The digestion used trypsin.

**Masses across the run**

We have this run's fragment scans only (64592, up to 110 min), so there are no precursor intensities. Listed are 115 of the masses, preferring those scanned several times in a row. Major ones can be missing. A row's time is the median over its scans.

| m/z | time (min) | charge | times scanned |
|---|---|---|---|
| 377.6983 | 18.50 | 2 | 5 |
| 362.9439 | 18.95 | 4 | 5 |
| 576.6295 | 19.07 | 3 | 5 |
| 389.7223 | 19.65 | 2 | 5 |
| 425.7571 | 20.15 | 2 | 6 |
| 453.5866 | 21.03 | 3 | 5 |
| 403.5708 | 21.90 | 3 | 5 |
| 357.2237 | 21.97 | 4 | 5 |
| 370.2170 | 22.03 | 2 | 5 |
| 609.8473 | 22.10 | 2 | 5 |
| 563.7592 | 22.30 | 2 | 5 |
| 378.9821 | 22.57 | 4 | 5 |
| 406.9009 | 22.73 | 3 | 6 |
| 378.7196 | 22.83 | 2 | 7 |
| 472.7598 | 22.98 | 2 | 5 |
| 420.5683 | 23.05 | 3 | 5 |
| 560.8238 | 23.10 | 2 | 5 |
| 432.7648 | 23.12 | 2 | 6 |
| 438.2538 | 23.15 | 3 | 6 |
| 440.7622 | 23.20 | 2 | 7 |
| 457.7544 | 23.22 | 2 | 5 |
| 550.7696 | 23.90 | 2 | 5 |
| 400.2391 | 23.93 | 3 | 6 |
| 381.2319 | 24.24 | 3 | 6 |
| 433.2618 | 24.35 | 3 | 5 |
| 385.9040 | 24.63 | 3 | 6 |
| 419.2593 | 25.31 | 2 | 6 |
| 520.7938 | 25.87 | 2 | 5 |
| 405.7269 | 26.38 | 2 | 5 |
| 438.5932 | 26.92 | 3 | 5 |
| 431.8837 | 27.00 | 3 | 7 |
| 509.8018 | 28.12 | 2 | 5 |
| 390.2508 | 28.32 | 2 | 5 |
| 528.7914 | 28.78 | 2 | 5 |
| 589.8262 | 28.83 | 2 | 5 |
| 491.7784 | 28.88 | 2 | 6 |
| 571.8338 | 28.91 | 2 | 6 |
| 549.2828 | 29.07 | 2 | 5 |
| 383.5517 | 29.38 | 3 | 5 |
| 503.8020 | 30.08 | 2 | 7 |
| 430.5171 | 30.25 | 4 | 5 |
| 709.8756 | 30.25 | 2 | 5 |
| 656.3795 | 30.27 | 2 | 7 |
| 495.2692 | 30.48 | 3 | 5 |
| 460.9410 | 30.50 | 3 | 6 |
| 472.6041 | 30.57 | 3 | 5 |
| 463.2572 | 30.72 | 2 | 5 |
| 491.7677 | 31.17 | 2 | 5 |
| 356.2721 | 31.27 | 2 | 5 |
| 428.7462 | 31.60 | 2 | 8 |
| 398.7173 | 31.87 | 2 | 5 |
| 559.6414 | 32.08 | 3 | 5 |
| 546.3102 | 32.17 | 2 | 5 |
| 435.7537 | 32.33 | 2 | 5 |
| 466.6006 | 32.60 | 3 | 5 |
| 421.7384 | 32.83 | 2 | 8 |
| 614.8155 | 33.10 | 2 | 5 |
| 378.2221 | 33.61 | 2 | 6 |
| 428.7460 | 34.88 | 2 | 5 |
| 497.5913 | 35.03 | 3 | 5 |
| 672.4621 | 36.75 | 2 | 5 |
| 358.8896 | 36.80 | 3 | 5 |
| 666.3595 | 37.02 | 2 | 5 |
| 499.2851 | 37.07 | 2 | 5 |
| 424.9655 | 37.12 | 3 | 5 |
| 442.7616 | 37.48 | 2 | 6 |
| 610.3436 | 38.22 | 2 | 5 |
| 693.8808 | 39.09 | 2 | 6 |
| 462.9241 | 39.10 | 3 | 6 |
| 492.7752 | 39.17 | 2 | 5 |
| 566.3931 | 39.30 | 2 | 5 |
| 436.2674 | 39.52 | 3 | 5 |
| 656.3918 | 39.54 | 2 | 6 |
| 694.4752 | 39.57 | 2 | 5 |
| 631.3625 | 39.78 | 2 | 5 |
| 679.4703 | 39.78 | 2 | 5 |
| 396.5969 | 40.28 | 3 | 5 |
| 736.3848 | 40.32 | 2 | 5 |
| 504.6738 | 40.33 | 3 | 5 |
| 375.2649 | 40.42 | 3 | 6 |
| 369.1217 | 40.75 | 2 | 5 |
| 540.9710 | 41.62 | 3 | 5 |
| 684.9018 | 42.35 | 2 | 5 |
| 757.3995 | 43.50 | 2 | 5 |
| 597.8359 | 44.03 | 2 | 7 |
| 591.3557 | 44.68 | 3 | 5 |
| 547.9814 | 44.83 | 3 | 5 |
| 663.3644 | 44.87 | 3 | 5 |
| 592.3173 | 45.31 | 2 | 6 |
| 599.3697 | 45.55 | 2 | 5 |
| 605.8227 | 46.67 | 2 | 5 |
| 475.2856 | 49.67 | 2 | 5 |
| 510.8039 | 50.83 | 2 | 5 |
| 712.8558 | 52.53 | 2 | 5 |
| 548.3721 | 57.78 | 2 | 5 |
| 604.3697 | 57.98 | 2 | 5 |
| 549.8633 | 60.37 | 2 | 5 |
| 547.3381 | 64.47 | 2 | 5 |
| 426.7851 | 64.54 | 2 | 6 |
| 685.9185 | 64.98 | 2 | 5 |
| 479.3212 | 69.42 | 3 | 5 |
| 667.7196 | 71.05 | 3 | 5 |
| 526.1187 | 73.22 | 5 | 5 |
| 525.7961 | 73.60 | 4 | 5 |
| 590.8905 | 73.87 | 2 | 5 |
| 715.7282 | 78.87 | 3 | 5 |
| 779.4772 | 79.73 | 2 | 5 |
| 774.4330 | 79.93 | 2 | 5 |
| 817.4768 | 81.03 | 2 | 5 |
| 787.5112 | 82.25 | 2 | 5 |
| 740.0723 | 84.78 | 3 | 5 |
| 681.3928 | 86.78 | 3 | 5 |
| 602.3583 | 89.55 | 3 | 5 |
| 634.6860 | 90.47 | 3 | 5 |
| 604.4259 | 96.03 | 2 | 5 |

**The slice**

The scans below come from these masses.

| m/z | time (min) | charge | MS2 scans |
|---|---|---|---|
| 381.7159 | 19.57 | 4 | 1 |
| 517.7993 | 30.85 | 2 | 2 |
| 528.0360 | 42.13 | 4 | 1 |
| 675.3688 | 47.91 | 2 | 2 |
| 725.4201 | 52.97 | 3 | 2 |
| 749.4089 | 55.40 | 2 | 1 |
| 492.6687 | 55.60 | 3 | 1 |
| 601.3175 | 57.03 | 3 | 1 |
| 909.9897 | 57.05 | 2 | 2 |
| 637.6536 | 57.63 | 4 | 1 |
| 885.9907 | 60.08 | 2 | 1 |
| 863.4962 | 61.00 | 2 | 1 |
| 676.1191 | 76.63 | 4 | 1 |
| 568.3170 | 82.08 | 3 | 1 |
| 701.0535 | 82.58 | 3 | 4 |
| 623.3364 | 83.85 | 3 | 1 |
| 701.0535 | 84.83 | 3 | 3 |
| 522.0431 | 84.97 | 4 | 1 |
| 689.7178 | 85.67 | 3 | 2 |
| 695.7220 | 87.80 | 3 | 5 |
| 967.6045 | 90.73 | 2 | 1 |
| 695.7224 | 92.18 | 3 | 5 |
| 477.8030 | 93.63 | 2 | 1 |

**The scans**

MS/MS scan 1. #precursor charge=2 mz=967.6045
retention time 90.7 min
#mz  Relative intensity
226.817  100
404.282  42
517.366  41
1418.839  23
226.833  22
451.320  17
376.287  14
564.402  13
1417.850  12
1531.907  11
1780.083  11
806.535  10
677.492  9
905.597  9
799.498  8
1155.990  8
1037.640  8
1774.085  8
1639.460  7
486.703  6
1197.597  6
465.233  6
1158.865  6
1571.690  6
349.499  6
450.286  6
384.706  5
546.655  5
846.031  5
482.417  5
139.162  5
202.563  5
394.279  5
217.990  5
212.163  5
Peaks accounted for: {"451.32": "y1+ +K(tmtpro)", "564.40": "y2+ +I", "677.49": "y3+ +L", "806.54": "y4+ +E", "905.60": "y5+ +V", "1417.85": "y10+", "404.28": "b1+ +(tmtpro)-V", "517.37": "b2+ +L", "799.50": "b5+ +PGQ", "376.29": "a1+"}
Proposed peptide: (tmtpro)-VLPGQVMVELIK(tmtpro) (near certain)

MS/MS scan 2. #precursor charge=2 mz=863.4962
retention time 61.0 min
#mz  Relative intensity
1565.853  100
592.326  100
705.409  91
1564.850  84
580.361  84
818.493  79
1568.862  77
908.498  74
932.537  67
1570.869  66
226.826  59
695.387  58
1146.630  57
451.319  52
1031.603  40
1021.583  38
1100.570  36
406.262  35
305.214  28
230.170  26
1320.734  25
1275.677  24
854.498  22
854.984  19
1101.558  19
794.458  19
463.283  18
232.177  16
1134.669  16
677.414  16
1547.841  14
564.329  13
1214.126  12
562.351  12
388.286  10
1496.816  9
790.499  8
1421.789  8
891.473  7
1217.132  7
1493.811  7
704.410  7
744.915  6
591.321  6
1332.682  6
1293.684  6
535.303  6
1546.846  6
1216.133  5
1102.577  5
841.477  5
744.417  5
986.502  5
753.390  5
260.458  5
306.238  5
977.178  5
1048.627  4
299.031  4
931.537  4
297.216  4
Peaks accounted for: {"451.32": "y1+ +K(tmtpro)", "580.36": "y2+ +E", "695.39": "y3+ +D", "794.46": "y4+ +V", "908.50": "y5+ +N", "1021.58": "y6+ +I", "1134.67": "y7+ +I", "1320.73": "y9+ +GE", "406.26": "b1+ +(tmtpro)-T", "463.28": "b2+ +G", "592.33": "b3+ +E", "705.41": "b4+ +I", "818.49": "b5+ +I", "932.54": "b6+ +N", "1031.60": "b7+ +V", "1146.63": "b8+ +D", "1275.68": "b9+ +E", "562.35": "y2-H2O+", "891.47": "y5-NH3+", "564.33": "a3+", "677.41": "a4+", "790.50": "a5+", "854.50": "prec-H2O++", "854.98": "prec-NH3++", "305.21": "whole tag"}
Proposed peptide: (tmtpro)-TGEIINVDEK(tmtpro) (near certain)

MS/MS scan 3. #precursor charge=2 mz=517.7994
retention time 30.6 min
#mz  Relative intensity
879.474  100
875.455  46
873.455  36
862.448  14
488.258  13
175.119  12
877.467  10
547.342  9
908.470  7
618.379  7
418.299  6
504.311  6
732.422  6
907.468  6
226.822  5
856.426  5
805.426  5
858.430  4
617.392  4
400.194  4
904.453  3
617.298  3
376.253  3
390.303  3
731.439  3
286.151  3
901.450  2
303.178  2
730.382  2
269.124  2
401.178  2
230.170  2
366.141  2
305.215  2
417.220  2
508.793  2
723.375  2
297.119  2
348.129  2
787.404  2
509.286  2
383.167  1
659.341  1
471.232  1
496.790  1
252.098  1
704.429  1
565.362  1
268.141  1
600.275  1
Peaks accounted for: {"175.12": "y1+ +R", "303.18": "y2+ +Q", "417.22": "y4+ +GG", "488.26": "y5+ +A", "617.30": "y6+ +E", "418.30": "b1+ +(tmtpro)-I", "547.34": "b2+ +E", "618.38": "b3+ +A", "732.42": "b5+ +GG", "286.15": "y2-NH3+", "400.19": "y4-NH3+", "471.23": "y5-NH3+", "600.28": "y6-NH3+", "390.30": "a1+", "704.43": "a5+", "508.79": "prec-H2O++", "509.29": "prec-NH3++", "305.22": "whole tag"}
Proposed peptide: (tmtpro)-IEAGGQR (long shot) / (tmtpro)-IEAGQGR (long shot)
The peaks leave doubt about the order of one residue pair.

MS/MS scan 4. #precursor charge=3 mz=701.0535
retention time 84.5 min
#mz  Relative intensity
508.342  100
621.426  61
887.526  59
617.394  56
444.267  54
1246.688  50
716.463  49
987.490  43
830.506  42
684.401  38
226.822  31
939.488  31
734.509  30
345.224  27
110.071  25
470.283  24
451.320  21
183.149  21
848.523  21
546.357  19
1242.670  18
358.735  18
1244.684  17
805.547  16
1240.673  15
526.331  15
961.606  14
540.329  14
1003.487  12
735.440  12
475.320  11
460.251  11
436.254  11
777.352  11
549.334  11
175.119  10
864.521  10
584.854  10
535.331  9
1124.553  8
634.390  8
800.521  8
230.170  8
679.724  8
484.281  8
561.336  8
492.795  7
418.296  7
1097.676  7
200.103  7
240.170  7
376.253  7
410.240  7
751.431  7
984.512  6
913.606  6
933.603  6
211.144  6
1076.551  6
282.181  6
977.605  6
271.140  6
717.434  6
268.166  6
Peaks accounted for: {"175.12": "y1+ +R", "345.22": "y3+ +GL", "460.25": "y4+ +D", "1003.49": "y9+", "436.25": "b1+ +(tmtpro)-M", "634.39": "b3+ +VV", "735.44": "b4+ +T", "848.52": "b5+ +L", "961.61": "b6+ +I", "939.49": "y9-CH4SO+", "1076.55": "y10-CH4SO+", "717.43": "b4-H2O+", "830.51": "b5-H2O+", "679.72": "prec-CH4SO+++", "110.07": "imm(H)"}
Proposed peptide: (tmtpro)-MVVTLIHPIAM(ox)DDGLR (near certain)
Another precursor seems to contribute: (tmtpro)-AVAAVNGPIAQALIGK(tmtpro)/3 at m/z 701.10, with y1+ 451.32, b2+ 475.32, y2+ 508.34, b3+ 546.36, b4+ 617.39, y3+ 621.43, b5+ 716.46, y4+ 734.51, y5+ 805.55, b7+ 887.53, y6+ 933.60

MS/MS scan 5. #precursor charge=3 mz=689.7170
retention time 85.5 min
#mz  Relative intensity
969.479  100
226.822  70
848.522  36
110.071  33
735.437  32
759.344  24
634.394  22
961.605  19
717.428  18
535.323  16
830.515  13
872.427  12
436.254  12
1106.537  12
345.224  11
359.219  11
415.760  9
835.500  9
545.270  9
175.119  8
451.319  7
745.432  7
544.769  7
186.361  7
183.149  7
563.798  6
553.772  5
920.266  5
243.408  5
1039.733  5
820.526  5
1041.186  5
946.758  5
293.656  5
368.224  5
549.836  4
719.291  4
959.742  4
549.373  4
Peaks accounted for: {"175.12": "y1+ +R", "345.22": "y3+ +GL", "759.34": "y7+", "872.43": "y8+ +I", "969.48": "y9+ +P", "1106.54": "y10+ +H", "553.77": "y10++", "436.25": "b1+ +(tmtpro)-M", "535.32": "b2+ +V", "634.39": "b3+ +V", "735.44": "b4+ +T", "848.52": "b5+ +L", "961.61": "b6+ +I", "549.84": "b7++ +H", "544.77": "y10-H2O++", "717.43": "b4-H2O+", "830.52": "b5-H2O+", "820.53": "a5+", "110.07": "imm(H)", "545.27": "y10-H2O++ isotope"}
Proposed peptide: (tmtpro)-MVVTLIHPIAMD(-h2o)DGLR (toss-up) / (tmtpro)-MVVTLIHPIAMDD(-h2o)GLR (toss-up)
Same sequence; the site is what is uncertain.

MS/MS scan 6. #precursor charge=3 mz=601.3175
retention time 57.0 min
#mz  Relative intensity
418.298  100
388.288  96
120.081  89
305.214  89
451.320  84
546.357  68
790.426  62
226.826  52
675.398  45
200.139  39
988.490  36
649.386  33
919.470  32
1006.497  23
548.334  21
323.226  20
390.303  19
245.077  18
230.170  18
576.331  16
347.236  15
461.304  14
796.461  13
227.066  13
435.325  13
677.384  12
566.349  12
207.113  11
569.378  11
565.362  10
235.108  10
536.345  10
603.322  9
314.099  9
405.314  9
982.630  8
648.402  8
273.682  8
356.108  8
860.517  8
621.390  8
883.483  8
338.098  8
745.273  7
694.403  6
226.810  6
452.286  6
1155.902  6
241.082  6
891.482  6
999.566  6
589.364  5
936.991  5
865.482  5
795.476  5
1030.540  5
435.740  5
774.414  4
Peaks accounted for: {"451.32": "y1+ +K(tmtpro)", "548.33": "y2+ +N(-nh3)", "649.39": "y3+ +T", "796.46": "y4+ +F", "883.48": "y5+ +S", "418.30": "b1+ +(tmtpro)-L", "546.36": "b2+ +Q", "675.40": "b3+ +E", "790.43": "b4+ +D", "919.47": "b5+ +E", "1006.50": "b6+ +S", "865.48": "y5-H2O+", "988.49": "b6-H2O+", "390.30": "a1+", "207.11": "int(SF-CO)", "227.07": "int(ED-H2O)", "235.11": "int(SF)", "245.08": "int(ED)", "120.08": "imm(F)", "305.21": "whole tag"}
Proposed peptide: (tmtpro)-LQEDESFTN(-nh3)K(tmtpro) (likely)

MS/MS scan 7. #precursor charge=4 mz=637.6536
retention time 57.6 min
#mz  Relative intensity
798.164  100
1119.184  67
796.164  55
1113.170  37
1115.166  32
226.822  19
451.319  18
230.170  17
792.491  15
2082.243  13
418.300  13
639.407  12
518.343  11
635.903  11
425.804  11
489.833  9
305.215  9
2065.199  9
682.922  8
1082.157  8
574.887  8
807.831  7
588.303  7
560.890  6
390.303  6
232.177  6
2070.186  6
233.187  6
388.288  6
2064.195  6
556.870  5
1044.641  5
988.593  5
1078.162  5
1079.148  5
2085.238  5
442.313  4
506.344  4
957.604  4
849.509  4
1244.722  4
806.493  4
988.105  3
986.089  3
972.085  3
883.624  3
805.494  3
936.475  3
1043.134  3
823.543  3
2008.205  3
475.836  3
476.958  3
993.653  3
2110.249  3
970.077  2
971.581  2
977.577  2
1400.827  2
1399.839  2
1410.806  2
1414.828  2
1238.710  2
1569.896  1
Peaks accounted for: {"451.32": "y1+ +K(tmtpro)", "883.62": "y2+ +K(tmtpro)", "442.31": "y2++", "506.34": "y3++ +Q", "556.87": "y4++ +T", "635.90": "y6++ +SA", "1399.84": "y7+ +E", "849.51": "y10++ +QGI", "418.30": "b1+ +(tmtpro)-L", "425.80": "b2++ +K(tmtpro)", "489.83": "b3++ +Q", "518.34": "b4++ +G", "574.89": "b5++ +I", "639.41": "b6++ +E", "682.92": "b7++ +S", "390.30": "a1+", "305.22": "whole tag"}
Proposed peptide: (tmtpro)-LK(tmtpro)QGIESATQK(tmtpro)K(tmtpro) (near certain)

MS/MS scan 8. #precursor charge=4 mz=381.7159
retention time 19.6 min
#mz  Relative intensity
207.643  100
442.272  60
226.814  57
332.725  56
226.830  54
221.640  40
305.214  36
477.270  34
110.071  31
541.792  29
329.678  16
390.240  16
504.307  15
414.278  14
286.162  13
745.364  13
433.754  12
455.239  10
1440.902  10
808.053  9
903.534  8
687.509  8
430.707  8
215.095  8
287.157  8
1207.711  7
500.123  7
Peaks accounted for: {"332.73": "y3++ +GK(tmtpro)R", "390.24": "y4++ +N(deam)", "433.75": "y5++ +S", "477.27": "y6++ +S", "541.79": "y7++ +E", "442.27": "b1+ +(tmtpro)-H", "221.64": "b1++", "286.16": "b2++ +E", "329.68": "b3++ +S", "430.71": "b5++ +SN(deam)", "414.28": "a1+", "110.07": "imm(H)", "305.21": "whole tag"}
Proposed peptide: (tmtpro)-HESSN(deam)GK(tmtpro)R (near certain)

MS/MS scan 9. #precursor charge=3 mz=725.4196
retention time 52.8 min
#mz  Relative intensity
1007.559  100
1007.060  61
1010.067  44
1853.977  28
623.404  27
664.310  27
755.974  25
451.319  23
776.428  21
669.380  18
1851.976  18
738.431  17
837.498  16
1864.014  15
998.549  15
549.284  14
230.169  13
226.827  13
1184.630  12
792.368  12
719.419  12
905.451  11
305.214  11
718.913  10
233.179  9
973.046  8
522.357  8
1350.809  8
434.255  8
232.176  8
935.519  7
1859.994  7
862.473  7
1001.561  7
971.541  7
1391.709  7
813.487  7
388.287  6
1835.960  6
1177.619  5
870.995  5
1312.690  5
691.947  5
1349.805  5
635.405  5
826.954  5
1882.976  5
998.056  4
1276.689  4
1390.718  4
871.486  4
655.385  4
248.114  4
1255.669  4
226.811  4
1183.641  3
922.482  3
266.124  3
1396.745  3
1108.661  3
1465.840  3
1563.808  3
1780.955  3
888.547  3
Peaks accounted for: {"451.32": "y1+ +K(tmtpro)", "522.36": "y2+ +A", "623.40": "y3+ +T", "738.43": "y4+ +D", "837.50": "y5+ +V", "635.41": "y6++ +K(tmtpro)", "691.95": "y7++ +L", "755.97": "y9++ +GA", "813.49": "y10++ +D", "871.00": "y11++ +D", "434.26": "b1+ +(tmtpro)-E", "549.28": "b2+ +D", "664.31": "b3+ +D", "792.37": "b5+ +GA", "905.45": "b6+ +L", "669.38": "b7++ +K(tmtpro)", "718.91": "b8++ +V", "776.43": "b9++ +D", "826.95": "b10++ +T", "862.47": "b11++ +A", "719.42": "prec-H2O+++", "305.21": "whole tag"}
Proposed peptide: (tmtpro)-EDDGALK(tmtpro)VDTAK(tmtpro) (near certain)

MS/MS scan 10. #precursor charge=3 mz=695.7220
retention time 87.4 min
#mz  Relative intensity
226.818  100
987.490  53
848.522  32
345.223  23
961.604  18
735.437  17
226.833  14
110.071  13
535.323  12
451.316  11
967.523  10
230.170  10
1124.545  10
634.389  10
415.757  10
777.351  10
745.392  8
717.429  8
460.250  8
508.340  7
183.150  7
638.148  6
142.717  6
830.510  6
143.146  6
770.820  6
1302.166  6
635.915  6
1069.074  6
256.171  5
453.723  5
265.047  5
Against scan 4, this peptide measures about 15.99 Da lighter. The peaks in common include scan 4's b3+, b4+, b5+, b6+, y3+ and y4+. Moved by the same mass: scan 4's y9+ to 987.49.
Peaks accounted for: {"345.22": "y3+ +GLR", "460.25": "y4+ +D", "777.35": "y7+ +AMD", "987.49": "y9+ +PI", "1124.55": "y10+ +H", "535.32": "b2+ +(tmtpro)-MV", "634.39": "b3+ +V", "735.44": "b4+ +T", "848.52": "b5+ +L", "961.60": "b6+ +I", "717.43": "b4-H2O+", "830.51": "b5-H2O+", "110.07": "imm(H)"}
Proposed peptide: (tmtpro)-MVVTLIHPIAMDDGLR (near certain)

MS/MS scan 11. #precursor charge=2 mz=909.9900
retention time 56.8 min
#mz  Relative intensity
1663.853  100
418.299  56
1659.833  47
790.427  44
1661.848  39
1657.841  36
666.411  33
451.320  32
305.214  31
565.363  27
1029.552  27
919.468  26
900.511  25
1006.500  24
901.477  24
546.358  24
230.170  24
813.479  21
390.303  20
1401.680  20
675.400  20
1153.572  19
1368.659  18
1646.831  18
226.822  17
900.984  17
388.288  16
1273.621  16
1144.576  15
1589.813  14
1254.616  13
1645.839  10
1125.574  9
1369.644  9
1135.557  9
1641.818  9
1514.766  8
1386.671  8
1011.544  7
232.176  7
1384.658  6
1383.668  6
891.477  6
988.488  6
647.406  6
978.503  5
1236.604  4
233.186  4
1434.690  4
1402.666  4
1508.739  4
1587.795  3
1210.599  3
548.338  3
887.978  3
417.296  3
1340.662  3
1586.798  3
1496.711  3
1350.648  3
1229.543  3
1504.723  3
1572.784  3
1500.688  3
Peaks accounted for: {"451.32": "y1+ +K(tmtpro)", "565.36": "y2+ +N", "666.41": "y3+ +T", "813.48": "y4+ +F", "900.51": "y5+ +S", "1029.55": "y6+ +E", "1144.58": "y7+ +D", "1273.62": "y8+ +E", "1401.68": "y9+ +Q", "418.30": "b1+ +(tmtpro)-L", "546.36": "b2+ +Q", "675.40": "b3+ +E", "790.43": "b4+ +D", "919.47": "b5+ +E", "1006.50": "b6+ +S", "1153.57": "b7+ +F", "1254.62": "b8+ +T", "1368.66": "b9+ +N", "548.34": "y2-NH3+", "1011.54": "y6-H2O+", "1383.67": "y9-H2O+", "1384.66": "y9-NH3+", "988.49": "b6-H2O+", "1135.56": "b7-H2O+", "1236.60": "b8-H2O+", "1350.65": "b9-H2O+", "390.30": "a1+", "647.41": "a3+", "891.48": "a5+", "978.50": "a6+", "1125.57": "a7+", "1340.66": "a9+", "900.98": "prec-H2O++", "901.48": "prec-NH3++", "305.21": "whole tag"}
Proposed peptide: (tmtpro)-LQEDESFTNK(tmtpro) (near certain)

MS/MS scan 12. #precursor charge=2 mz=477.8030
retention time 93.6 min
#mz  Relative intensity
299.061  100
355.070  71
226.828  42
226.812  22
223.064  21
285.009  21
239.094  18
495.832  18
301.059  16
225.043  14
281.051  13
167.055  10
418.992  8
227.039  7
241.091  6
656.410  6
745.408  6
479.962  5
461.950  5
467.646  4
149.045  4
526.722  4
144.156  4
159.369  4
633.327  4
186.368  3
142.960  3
Peaks accounted for: none made
Proposed peptide: no reliable match

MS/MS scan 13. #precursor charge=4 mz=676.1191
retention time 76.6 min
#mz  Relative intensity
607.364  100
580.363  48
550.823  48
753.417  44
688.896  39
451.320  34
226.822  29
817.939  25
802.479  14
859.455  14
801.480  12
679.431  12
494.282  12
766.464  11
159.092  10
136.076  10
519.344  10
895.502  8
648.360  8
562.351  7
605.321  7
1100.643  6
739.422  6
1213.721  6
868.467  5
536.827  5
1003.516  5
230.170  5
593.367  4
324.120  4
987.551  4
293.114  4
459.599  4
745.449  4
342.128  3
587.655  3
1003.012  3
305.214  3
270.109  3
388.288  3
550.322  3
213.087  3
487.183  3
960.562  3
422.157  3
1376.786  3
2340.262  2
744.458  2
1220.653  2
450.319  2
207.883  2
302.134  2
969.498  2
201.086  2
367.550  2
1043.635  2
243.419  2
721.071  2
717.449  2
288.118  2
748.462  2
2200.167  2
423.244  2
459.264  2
Peaks accounted for: {"451.32": "y1+ +K(tmtpro)", "580.36": "y2+ +E", "679.43": "y3+ +V", "766.46": "y4+ +S", "895.50": "y5+ +E", "423.24": "b5++", "987.55": "b7+ +AA", "494.28": "b7++", "1100.64": "b8+ +L", "550.82": "b8++", "1213.72": "b9+ +L", "607.36": "b9++", "1376.79": "b10+ +Y", "688.90": "b10++", "753.42": "b11++ +E", "817.94": "b12++ +E", "868.47": "b13++ +T", "562.35": "y2-H2O+", "859.46": "b13-H2O++", "1003.01": "b16-H2O++", "201.09": "int(EA)", "270.11": "int(ASE-H2O)", "288.12": "int(ASE)", "293.11": "int(YE)", "302.13": "int(ETA)", "422.16": "int(YEE)", "136.08": "imm(Y)", "305.21": "whole tag", "1003.52": "b16-H2O++ isotope"}
Proposed peptide: (tmtpro)-RPASEAALLYEETAESVEK(tmtpro) (near certain)

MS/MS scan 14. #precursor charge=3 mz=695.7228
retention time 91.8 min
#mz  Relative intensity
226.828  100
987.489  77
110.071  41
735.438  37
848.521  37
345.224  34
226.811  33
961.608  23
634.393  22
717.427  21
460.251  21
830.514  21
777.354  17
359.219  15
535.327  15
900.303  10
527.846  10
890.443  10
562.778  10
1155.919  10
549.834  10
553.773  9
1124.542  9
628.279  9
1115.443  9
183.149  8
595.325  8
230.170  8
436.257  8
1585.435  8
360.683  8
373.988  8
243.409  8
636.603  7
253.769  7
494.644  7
Same precursor as scan 10, but 4 min later. The peaks in common include that scan's b4+, b5+, b6+, y3+, y4+, y7+, y9+ and y10+.
Peaks accounted for: {"345.22": "y3+ +GLR", "460.25": "y4+ +D", "777.35": "y7+ +AMD", "890.44": "y8+ +I", "987.49": "y9+ +P", "1124.54": "y10+ +H", "562.78": "y10++", "436.26": "b1+ +(tmtpro)-M", "535.33": "b2+ +V", "634.39": "b3+ +V", "735.44": "b4+ +T", "848.52": "b5+ +L", "961.61": "b6+ +I", "549.83": "b7++ +H", "553.77": "y10-H2O++", "717.43": "b4-H2O+", "830.51": "b5-H2O+", "110.07": "imm(H)"}
Proposed peptide: (tmtpro)-MVVTLIHPIAMDDGLR (near certain)

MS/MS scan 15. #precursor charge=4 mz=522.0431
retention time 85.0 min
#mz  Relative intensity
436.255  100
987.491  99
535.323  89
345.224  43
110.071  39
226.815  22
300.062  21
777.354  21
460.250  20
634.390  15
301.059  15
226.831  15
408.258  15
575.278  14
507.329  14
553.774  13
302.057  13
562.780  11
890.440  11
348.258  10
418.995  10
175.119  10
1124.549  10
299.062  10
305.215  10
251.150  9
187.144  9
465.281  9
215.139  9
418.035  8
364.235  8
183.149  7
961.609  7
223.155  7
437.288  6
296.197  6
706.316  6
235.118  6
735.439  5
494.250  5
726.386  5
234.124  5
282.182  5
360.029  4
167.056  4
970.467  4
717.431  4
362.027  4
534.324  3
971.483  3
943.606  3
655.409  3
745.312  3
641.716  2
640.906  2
Same neutral mass as scan 10, at another charge, but 2 min earlier. Shared peaks include scan 10's b3+, b4+, b6+, y3+, y4+, y7+, y9+ and y10+.
Peaks accounted for: {"175.12": "y1+ +R", "345.22": "y3+ +GL", "460.25": "y4+ +D", "575.28": "y5+ +D", "706.32": "y6+ +M", "777.35": "y7+ +A", "890.44": "y8+ +I", "987.49": "y9+ +P", "494.25": "y9++", "1124.55": "y10+ +H", "562.78": "y10++", "726.39": "y13++ +TLI", "436.26": "b1+ +(tmtpro)-M", "535.32": "b2+ +V", "634.39": "b3+ +V", "735.44": "b4+ +T", "961.61": "b6+ +LI", "970.47": "y9-NH3+", "553.77": "y10-H2O++", "717.43": "b4-H2O+", "408.26": "a1+", "507.33": "a2+", "187.14": "int(TL-CO)", "215.14": "int(TL)", "223.16": "int(IH-CO)", "235.12": "int(HP)", "251.15": "int(IH)", "282.18": "int(PIA)", "364.24": "int(LIH)", "465.28": "int(TLIH)", "110.07": "imm(H)", "305.22": "whole tag"}
Proposed peptide: (tmtpro)-MVVTLIHPIAMDDGLR (near certain)

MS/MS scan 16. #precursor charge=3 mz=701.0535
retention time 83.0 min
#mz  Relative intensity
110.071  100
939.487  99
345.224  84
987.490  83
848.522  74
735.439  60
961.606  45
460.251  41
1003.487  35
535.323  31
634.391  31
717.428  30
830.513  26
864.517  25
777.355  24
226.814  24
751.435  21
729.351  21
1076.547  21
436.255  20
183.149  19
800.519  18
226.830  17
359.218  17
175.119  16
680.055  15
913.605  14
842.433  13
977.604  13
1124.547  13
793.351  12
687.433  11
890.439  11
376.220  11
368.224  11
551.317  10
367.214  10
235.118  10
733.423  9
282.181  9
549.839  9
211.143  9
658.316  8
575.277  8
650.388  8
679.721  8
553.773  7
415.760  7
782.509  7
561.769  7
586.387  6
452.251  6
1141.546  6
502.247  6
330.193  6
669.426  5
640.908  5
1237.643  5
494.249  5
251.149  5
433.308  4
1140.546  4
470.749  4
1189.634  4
Same precursor as scan 4. Shared peaks include scan 4's b3+, b4+, b5+, b6+, y1+, y3+, y4+ and y9+.
Peaks accounted for: {"175.12": "y1+ +R", "345.22": "y3+ +GL", "460.25": "y4+ +D", "575.28": "y5+ +D", "793.35": "y7+ +AM(ox)", "1003.49": "y9+ +PI", "502.25": "y9++", "1140.55": "y10+ +H", "436.26": "b1+ +(tmtpro)-M", "535.32": "b2+ +V", "634.39": "b3+ +V", "735.44": "b4+ +T", "848.52": "b5+ +L", "961.61": "b6+ +I", "549.84": "b7++ +H", "658.32": "y6-CH4SO+", "729.35": "y7-CH4SO+", "842.43": "y8-CH4SO+", "939.49": "y9-CH4SO+", "1076.55": "y10-CH4SO+", "561.77": "y10-H2O++", "1189.63": "y11-CH4SO+", "717.43": "b4-H2O+", "830.51": "b5-H2O+", "679.72": "prec-CH4SO+++", "183.15": "int(PI-CO)", "211.14": "int(PI)", "235.12": "int(HP)", "251.15": "int(IH)", "282.18": "int(PIA)", "110.07": "imm(H)", "680.06": "prec-CH4SO+++ isotope", "1141.55": "y10+ isotope"}
Proposed peptide: (tmtpro)-MVVTLIHPIAM(ox)DDGLR (near certain)

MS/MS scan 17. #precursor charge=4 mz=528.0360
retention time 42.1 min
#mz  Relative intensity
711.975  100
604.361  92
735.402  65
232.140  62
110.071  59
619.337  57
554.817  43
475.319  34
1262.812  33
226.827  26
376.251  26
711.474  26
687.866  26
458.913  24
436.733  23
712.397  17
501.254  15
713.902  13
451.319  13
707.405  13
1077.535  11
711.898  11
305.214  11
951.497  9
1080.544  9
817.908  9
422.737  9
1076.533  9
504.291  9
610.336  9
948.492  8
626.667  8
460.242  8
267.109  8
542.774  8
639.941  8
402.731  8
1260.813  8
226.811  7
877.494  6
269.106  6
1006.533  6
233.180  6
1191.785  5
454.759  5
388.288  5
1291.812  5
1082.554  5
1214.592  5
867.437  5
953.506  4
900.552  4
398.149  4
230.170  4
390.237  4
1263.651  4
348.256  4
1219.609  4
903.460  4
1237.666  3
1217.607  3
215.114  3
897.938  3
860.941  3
Peaks accounted for: {"232.14": "y2+ +GR", "390.24": "y4++ +K(tmtpro)D", "454.76": "y5++ +E", "504.29": "y6++ +V", "554.82": "y7++ +T", "1237.67": "y8+ +E", "619.34": "y8++", "687.87": "y9++ +H", "458.91": "y9+++", "817.91": "y11++ +EM", "867.44": "y12++ +V", "376.25": "b1+ +(tmtpro)-A", "475.32": "b2+ +V", "604.36": "b3+ +E", "735.40": "b4+ +M", "436.73": "b5++ +H", "501.25": "b6++ +E", "626.67": "b11+++", "215.11": "y2-NH3+", "610.34": "y8-H2O++", "542.77": "b7-H2O++", "348.26": "a1+", "707.41": "a4+", "267.11": "int(HE)", "269.11": "int(MH)", "398.15": "int(EMH)", "110.07": "imm(H)", "305.21": "whole tag"}
Proposed peptide: (tmtpro)-AVEMHETVEK(tmtpro)DGR (near certain)

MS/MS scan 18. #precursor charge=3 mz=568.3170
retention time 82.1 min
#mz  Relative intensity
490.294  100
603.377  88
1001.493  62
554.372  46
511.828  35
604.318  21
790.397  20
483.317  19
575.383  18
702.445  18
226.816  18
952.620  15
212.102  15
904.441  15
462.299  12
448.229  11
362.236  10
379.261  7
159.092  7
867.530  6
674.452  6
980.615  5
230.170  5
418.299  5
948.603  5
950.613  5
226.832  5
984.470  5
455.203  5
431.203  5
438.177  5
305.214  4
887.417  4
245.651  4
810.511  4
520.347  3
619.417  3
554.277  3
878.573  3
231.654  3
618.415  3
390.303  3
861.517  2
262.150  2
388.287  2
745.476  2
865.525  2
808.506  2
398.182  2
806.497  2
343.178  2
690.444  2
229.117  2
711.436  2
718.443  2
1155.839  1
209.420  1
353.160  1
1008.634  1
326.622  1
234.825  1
Peaks accounted for: {"262.15": "y2+ +SR", "448.23": "y3+ +W", "604.32": "y5+ +GV", "790.40": "y6+ +W", "904.44": "y7+ +N", "1001.49": "y8+ +P", "362.24": "b1+ +(tmtpro)-G", "490.29": "b2+ +Q", "603.38": "b3+ +L", "702.45": "b4+ +V", "431.20": "y3-NH3+", "887.42": "y7-NH3+", "984.47": "y8-NH3+", "462.30": "a2+", "575.38": "a3+", "674.45": "a4+", "212.10": "int(PN)", "343.18": "int(WGV)", "398.18": "int(PNW)", "455.20": "int(PNWG)", "159.09": "imm(W)", "305.21": "whole tag"}
Proposed peptide: (tmtpro)-GQLVPNWGVWSR (near certain)

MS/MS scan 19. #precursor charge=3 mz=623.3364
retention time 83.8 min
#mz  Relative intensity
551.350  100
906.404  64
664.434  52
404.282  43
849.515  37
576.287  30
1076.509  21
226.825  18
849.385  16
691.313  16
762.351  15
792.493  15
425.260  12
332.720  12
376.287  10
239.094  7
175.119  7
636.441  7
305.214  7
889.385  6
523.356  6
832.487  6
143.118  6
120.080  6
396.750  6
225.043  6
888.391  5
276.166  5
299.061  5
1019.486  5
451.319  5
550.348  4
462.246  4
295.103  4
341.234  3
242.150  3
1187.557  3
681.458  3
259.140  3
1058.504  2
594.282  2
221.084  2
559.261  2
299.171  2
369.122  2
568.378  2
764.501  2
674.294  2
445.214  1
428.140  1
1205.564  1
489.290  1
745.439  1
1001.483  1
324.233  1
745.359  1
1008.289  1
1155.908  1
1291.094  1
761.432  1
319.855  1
Peaks accounted for: {"175.12": "y1+ +R", "276.17": "y2+ +T", "462.25": "y3+ +W", "576.29": "y4+ +N", "691.31": "y5+ +D", "762.35": "y6+ +A", "849.39": "y7+ +S", "906.40": "y8+ +G", "1019.49": "y9+ +L", "1076.51": "y10+ +G", "404.28": "b1+ +(tmtpro)-V", "551.35": "b2+ +F", "664.43": "b3+ +L", "792.49": "b4+ +Q", "849.52": "b5+ +G", "259.14": "y2-NH3+", "445.21": "y3-NH3+", "559.26": "y4-NH3+", "674.29": "y5-NH3+", "888.39": "y8-H2O+", "889.39": "y8-NH3+", "1001.48": "y9-H2O+", "1058.50": "y10-H2O+", "832.49": "b5-NH3+", "376.29": "a1+", "523.36": "a2+", "636.44": "a3+", "764.50": "a4+", "242.15": "int(LQ)", "299.17": "int(LQG)", "120.08": "imm(F)", "305.21": "whole tag"}
Proposed peptide: (tmtpro)-VFLQGLGSADNWTR (near certain)

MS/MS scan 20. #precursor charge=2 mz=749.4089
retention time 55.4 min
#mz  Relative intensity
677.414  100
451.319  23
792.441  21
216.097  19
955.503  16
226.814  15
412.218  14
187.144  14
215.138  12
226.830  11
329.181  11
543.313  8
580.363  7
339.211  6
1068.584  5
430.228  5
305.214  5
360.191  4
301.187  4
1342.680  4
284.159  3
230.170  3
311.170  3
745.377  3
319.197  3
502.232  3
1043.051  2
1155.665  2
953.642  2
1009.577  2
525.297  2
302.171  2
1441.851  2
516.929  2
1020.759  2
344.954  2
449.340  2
Peaks accounted for: {"451.32": "y1+ +K(tmtpro)", "580.36": "y2+ +E", "677.41": "y3+ +P", "792.44": "y4+ +D", "955.50": "y5+ +Y", "1068.58": "y6+ +L", "215.14": "b2+ +TI", "302.17": "b3+ +S", "430.23": "b4+ +Q", "543.31": "b5+ +L", "284.16": "b3-H2O+", "412.22": "b4-H2O+", "525.30": "b5-H2O+", "187.14": "a2+", "216.10": "int(SQ)", "311.17": "int(ISQ-H2O)", "329.18": "int(ISQ)", "305.21": "whole tag"}
Proposed peptide: TISQLYDPEK(tmtpro) (near certain)

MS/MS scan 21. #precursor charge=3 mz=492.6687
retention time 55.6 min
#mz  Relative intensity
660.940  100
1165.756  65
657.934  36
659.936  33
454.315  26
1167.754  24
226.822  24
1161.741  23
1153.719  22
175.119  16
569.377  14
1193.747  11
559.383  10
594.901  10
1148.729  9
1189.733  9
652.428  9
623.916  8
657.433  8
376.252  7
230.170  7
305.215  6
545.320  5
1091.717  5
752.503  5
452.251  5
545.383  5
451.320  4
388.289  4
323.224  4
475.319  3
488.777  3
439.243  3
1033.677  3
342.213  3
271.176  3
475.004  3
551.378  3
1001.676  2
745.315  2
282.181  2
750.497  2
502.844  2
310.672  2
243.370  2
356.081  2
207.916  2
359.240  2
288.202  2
Peaks accounted for: {"175.12": "y1+ +R", "288.20": "y2+ +L", "359.24": "y3+ +A", "569.38": "y5+ +PI", "1001.68": "y6+ +K(tmtpro)", "376.25": "b1+ +(tmtpro)-A", "475.32": "b2+ +V", "454.32": "b3++ +K(tmtpro)", "502.84": "b4++ +P", "559.38": "b5++ +I", "594.90": "b6++ +A", "271.18": "y2-NH3+", "342.21": "y3-NH3+", "305.22": "whole tag"}
Proposed peptide: (tmtpro)-AVK(tmtpro)PIALR (near certain)

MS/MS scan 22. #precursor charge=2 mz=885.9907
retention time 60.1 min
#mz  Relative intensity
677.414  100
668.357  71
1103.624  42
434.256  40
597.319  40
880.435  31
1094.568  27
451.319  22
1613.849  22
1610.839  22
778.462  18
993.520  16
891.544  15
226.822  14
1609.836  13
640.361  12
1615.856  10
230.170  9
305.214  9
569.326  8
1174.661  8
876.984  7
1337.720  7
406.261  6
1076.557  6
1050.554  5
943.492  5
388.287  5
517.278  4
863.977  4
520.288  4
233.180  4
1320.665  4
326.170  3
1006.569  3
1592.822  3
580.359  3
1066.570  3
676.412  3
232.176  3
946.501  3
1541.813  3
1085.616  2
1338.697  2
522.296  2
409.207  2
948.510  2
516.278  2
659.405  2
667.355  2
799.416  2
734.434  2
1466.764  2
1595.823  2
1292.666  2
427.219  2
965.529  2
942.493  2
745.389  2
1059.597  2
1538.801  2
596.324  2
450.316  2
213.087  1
Peaks accounted for: {"451.32": "y1+ +K(tmtpro)", "580.36": "y2+ +E", "677.41": "y3+ +P", "778.46": "y4+ +T", "891.54": "y5+ +L", "1006.57": "y6+ +D", "1103.62": "y7+ +P", "1174.66": "y8+ +A", "1337.72": "y9+ +Y", "434.26": "b1+ +(tmtpro)-E", "597.32": "b2+ +Y", "668.36": "b3+ +A", "880.44": "b5+ +PD", "993.52": "b6+ +L", "1094.57": "b7+ +T", "1320.67": "b9+ +PE", "659.41": "y3-H2O+", "1085.62": "y7-H2O+", "1076.56": "b7-H2O+", "406.26": "a1+", "569.33": "a2+", "640.36": "a3+", "965.53": "a6+", "1066.57": "a7+", "1292.67": "a9+", "876.98": "prec-H2O++", "213.09": "int(PD)", "326.17": "int(PDL)", "427.22": "int(PDLT)", "305.21": "whole tag"}
Proposed peptide: (tmtpro)-EYAPDLTPEK(tmtpro) (near certain)

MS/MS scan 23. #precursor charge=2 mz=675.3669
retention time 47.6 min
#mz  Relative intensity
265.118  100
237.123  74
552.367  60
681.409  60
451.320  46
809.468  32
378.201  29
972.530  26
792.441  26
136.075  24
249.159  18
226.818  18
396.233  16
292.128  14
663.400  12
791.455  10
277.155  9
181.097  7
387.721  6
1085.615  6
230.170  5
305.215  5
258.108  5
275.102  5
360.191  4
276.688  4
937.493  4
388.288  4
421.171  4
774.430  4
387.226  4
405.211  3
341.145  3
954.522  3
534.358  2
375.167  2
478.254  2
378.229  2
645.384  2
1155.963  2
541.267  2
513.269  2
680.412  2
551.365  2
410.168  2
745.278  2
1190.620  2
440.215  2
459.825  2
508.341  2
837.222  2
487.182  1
Peaks accounted for: {"451.32": "y1+ +K(tmtpro)", "552.37": "y2+ +T", "681.41": "y3+ +E", "809.47": "y4+ +Q", "972.53": "y5+ +Y", "1085.62": "y6+ +L", "265.12": "b2+ +TY", "378.20": "b3+ +L", "541.27": "b4+ +Y", "534.36": "y2-H2O+", "663.40": "y3-H2O+", "791.46": "y4-H2O+", "792.44": "y4-NH3+", "396.23": "y4-H2O++", "954.52": "y5-H2O+", "478.25": "y5-NH3++", "360.19": "b3-H2O+", "237.12": "a2+", "513.27": "a4+", "249.16": "int(YL-CO)", "258.11": "int(QE)", "277.16": "int(YL)", "292.13": "int(YQ)", "405.21": "int(LYQ)", "421.17": "int(YQE)", "440.22": "int(YLY)", "136.08": "imm(Y)", "305.22": "whole tag"}
Proposed peptide: TYLYQETK(tmtpro) (near certain)

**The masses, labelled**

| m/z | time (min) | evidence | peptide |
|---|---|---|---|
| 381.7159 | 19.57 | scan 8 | (tmtpro)-HESSN(deam)GK(tmtpro)R |
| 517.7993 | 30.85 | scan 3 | (tmtpro)-IEAGGQR (only a guess) |
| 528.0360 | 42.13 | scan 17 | (tmtpro)-AVEMHETVEK(tmtpro)DGR |
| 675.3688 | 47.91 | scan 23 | TYLYQETK(tmtpro) |
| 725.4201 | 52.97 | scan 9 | (tmtpro)-EDDGALK(tmtpro)VDTAK(tmtpro) |
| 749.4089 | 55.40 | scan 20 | TISQLYDPEK(tmtpro) |
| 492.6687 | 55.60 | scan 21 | (tmtpro)-AVK(tmtpro)PIALR |
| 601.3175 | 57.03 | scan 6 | (tmtpro)-LQEDESFTN(-nh3)K(tmtpro) (uncertain) |
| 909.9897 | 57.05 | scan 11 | (tmtpro)-LQEDESFTNK(tmtpro) |
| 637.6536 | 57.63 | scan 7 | (tmtpro)-LK(tmtpro)QGIESATQK(tmtpro)K(tmtpro) |
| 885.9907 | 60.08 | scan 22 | (tmtpro)-EYAPDLTPEK(tmtpro) |
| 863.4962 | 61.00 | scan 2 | (tmtpro)-TGEIINVDEK(tmtpro) |
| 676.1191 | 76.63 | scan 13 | (tmtpro)-RPASEAALLYEETAESVEK(tmtpro) |
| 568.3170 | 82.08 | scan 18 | (tmtpro)-GQLVPNWGVWSR |
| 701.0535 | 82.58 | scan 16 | (tmtpro)-MVVTLIHPIAM(ox)DDGLR |
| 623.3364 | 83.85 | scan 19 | (tmtpro)-VFLQGLGSADNWTR |
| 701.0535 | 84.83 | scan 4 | (tmtpro)-MVVTLIHPIAM(ox)DDGLR |
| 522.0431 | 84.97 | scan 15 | (tmtpro)-MVVTLIHPIAMDDGLR |
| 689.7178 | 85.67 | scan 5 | (tmtpro)-MVVTLIHPIAMD(-h2o)DGLR (site uncertain) |
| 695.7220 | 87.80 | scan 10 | (tmtpro)-MVVTLIHPIAMDDGLR |
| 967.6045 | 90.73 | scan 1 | (tmtpro)-VLPGQVMVELIK(tmtpro) |
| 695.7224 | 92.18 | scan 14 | (tmtpro)-MVVTLIHPIAMDDGLR |
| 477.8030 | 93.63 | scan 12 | unknown |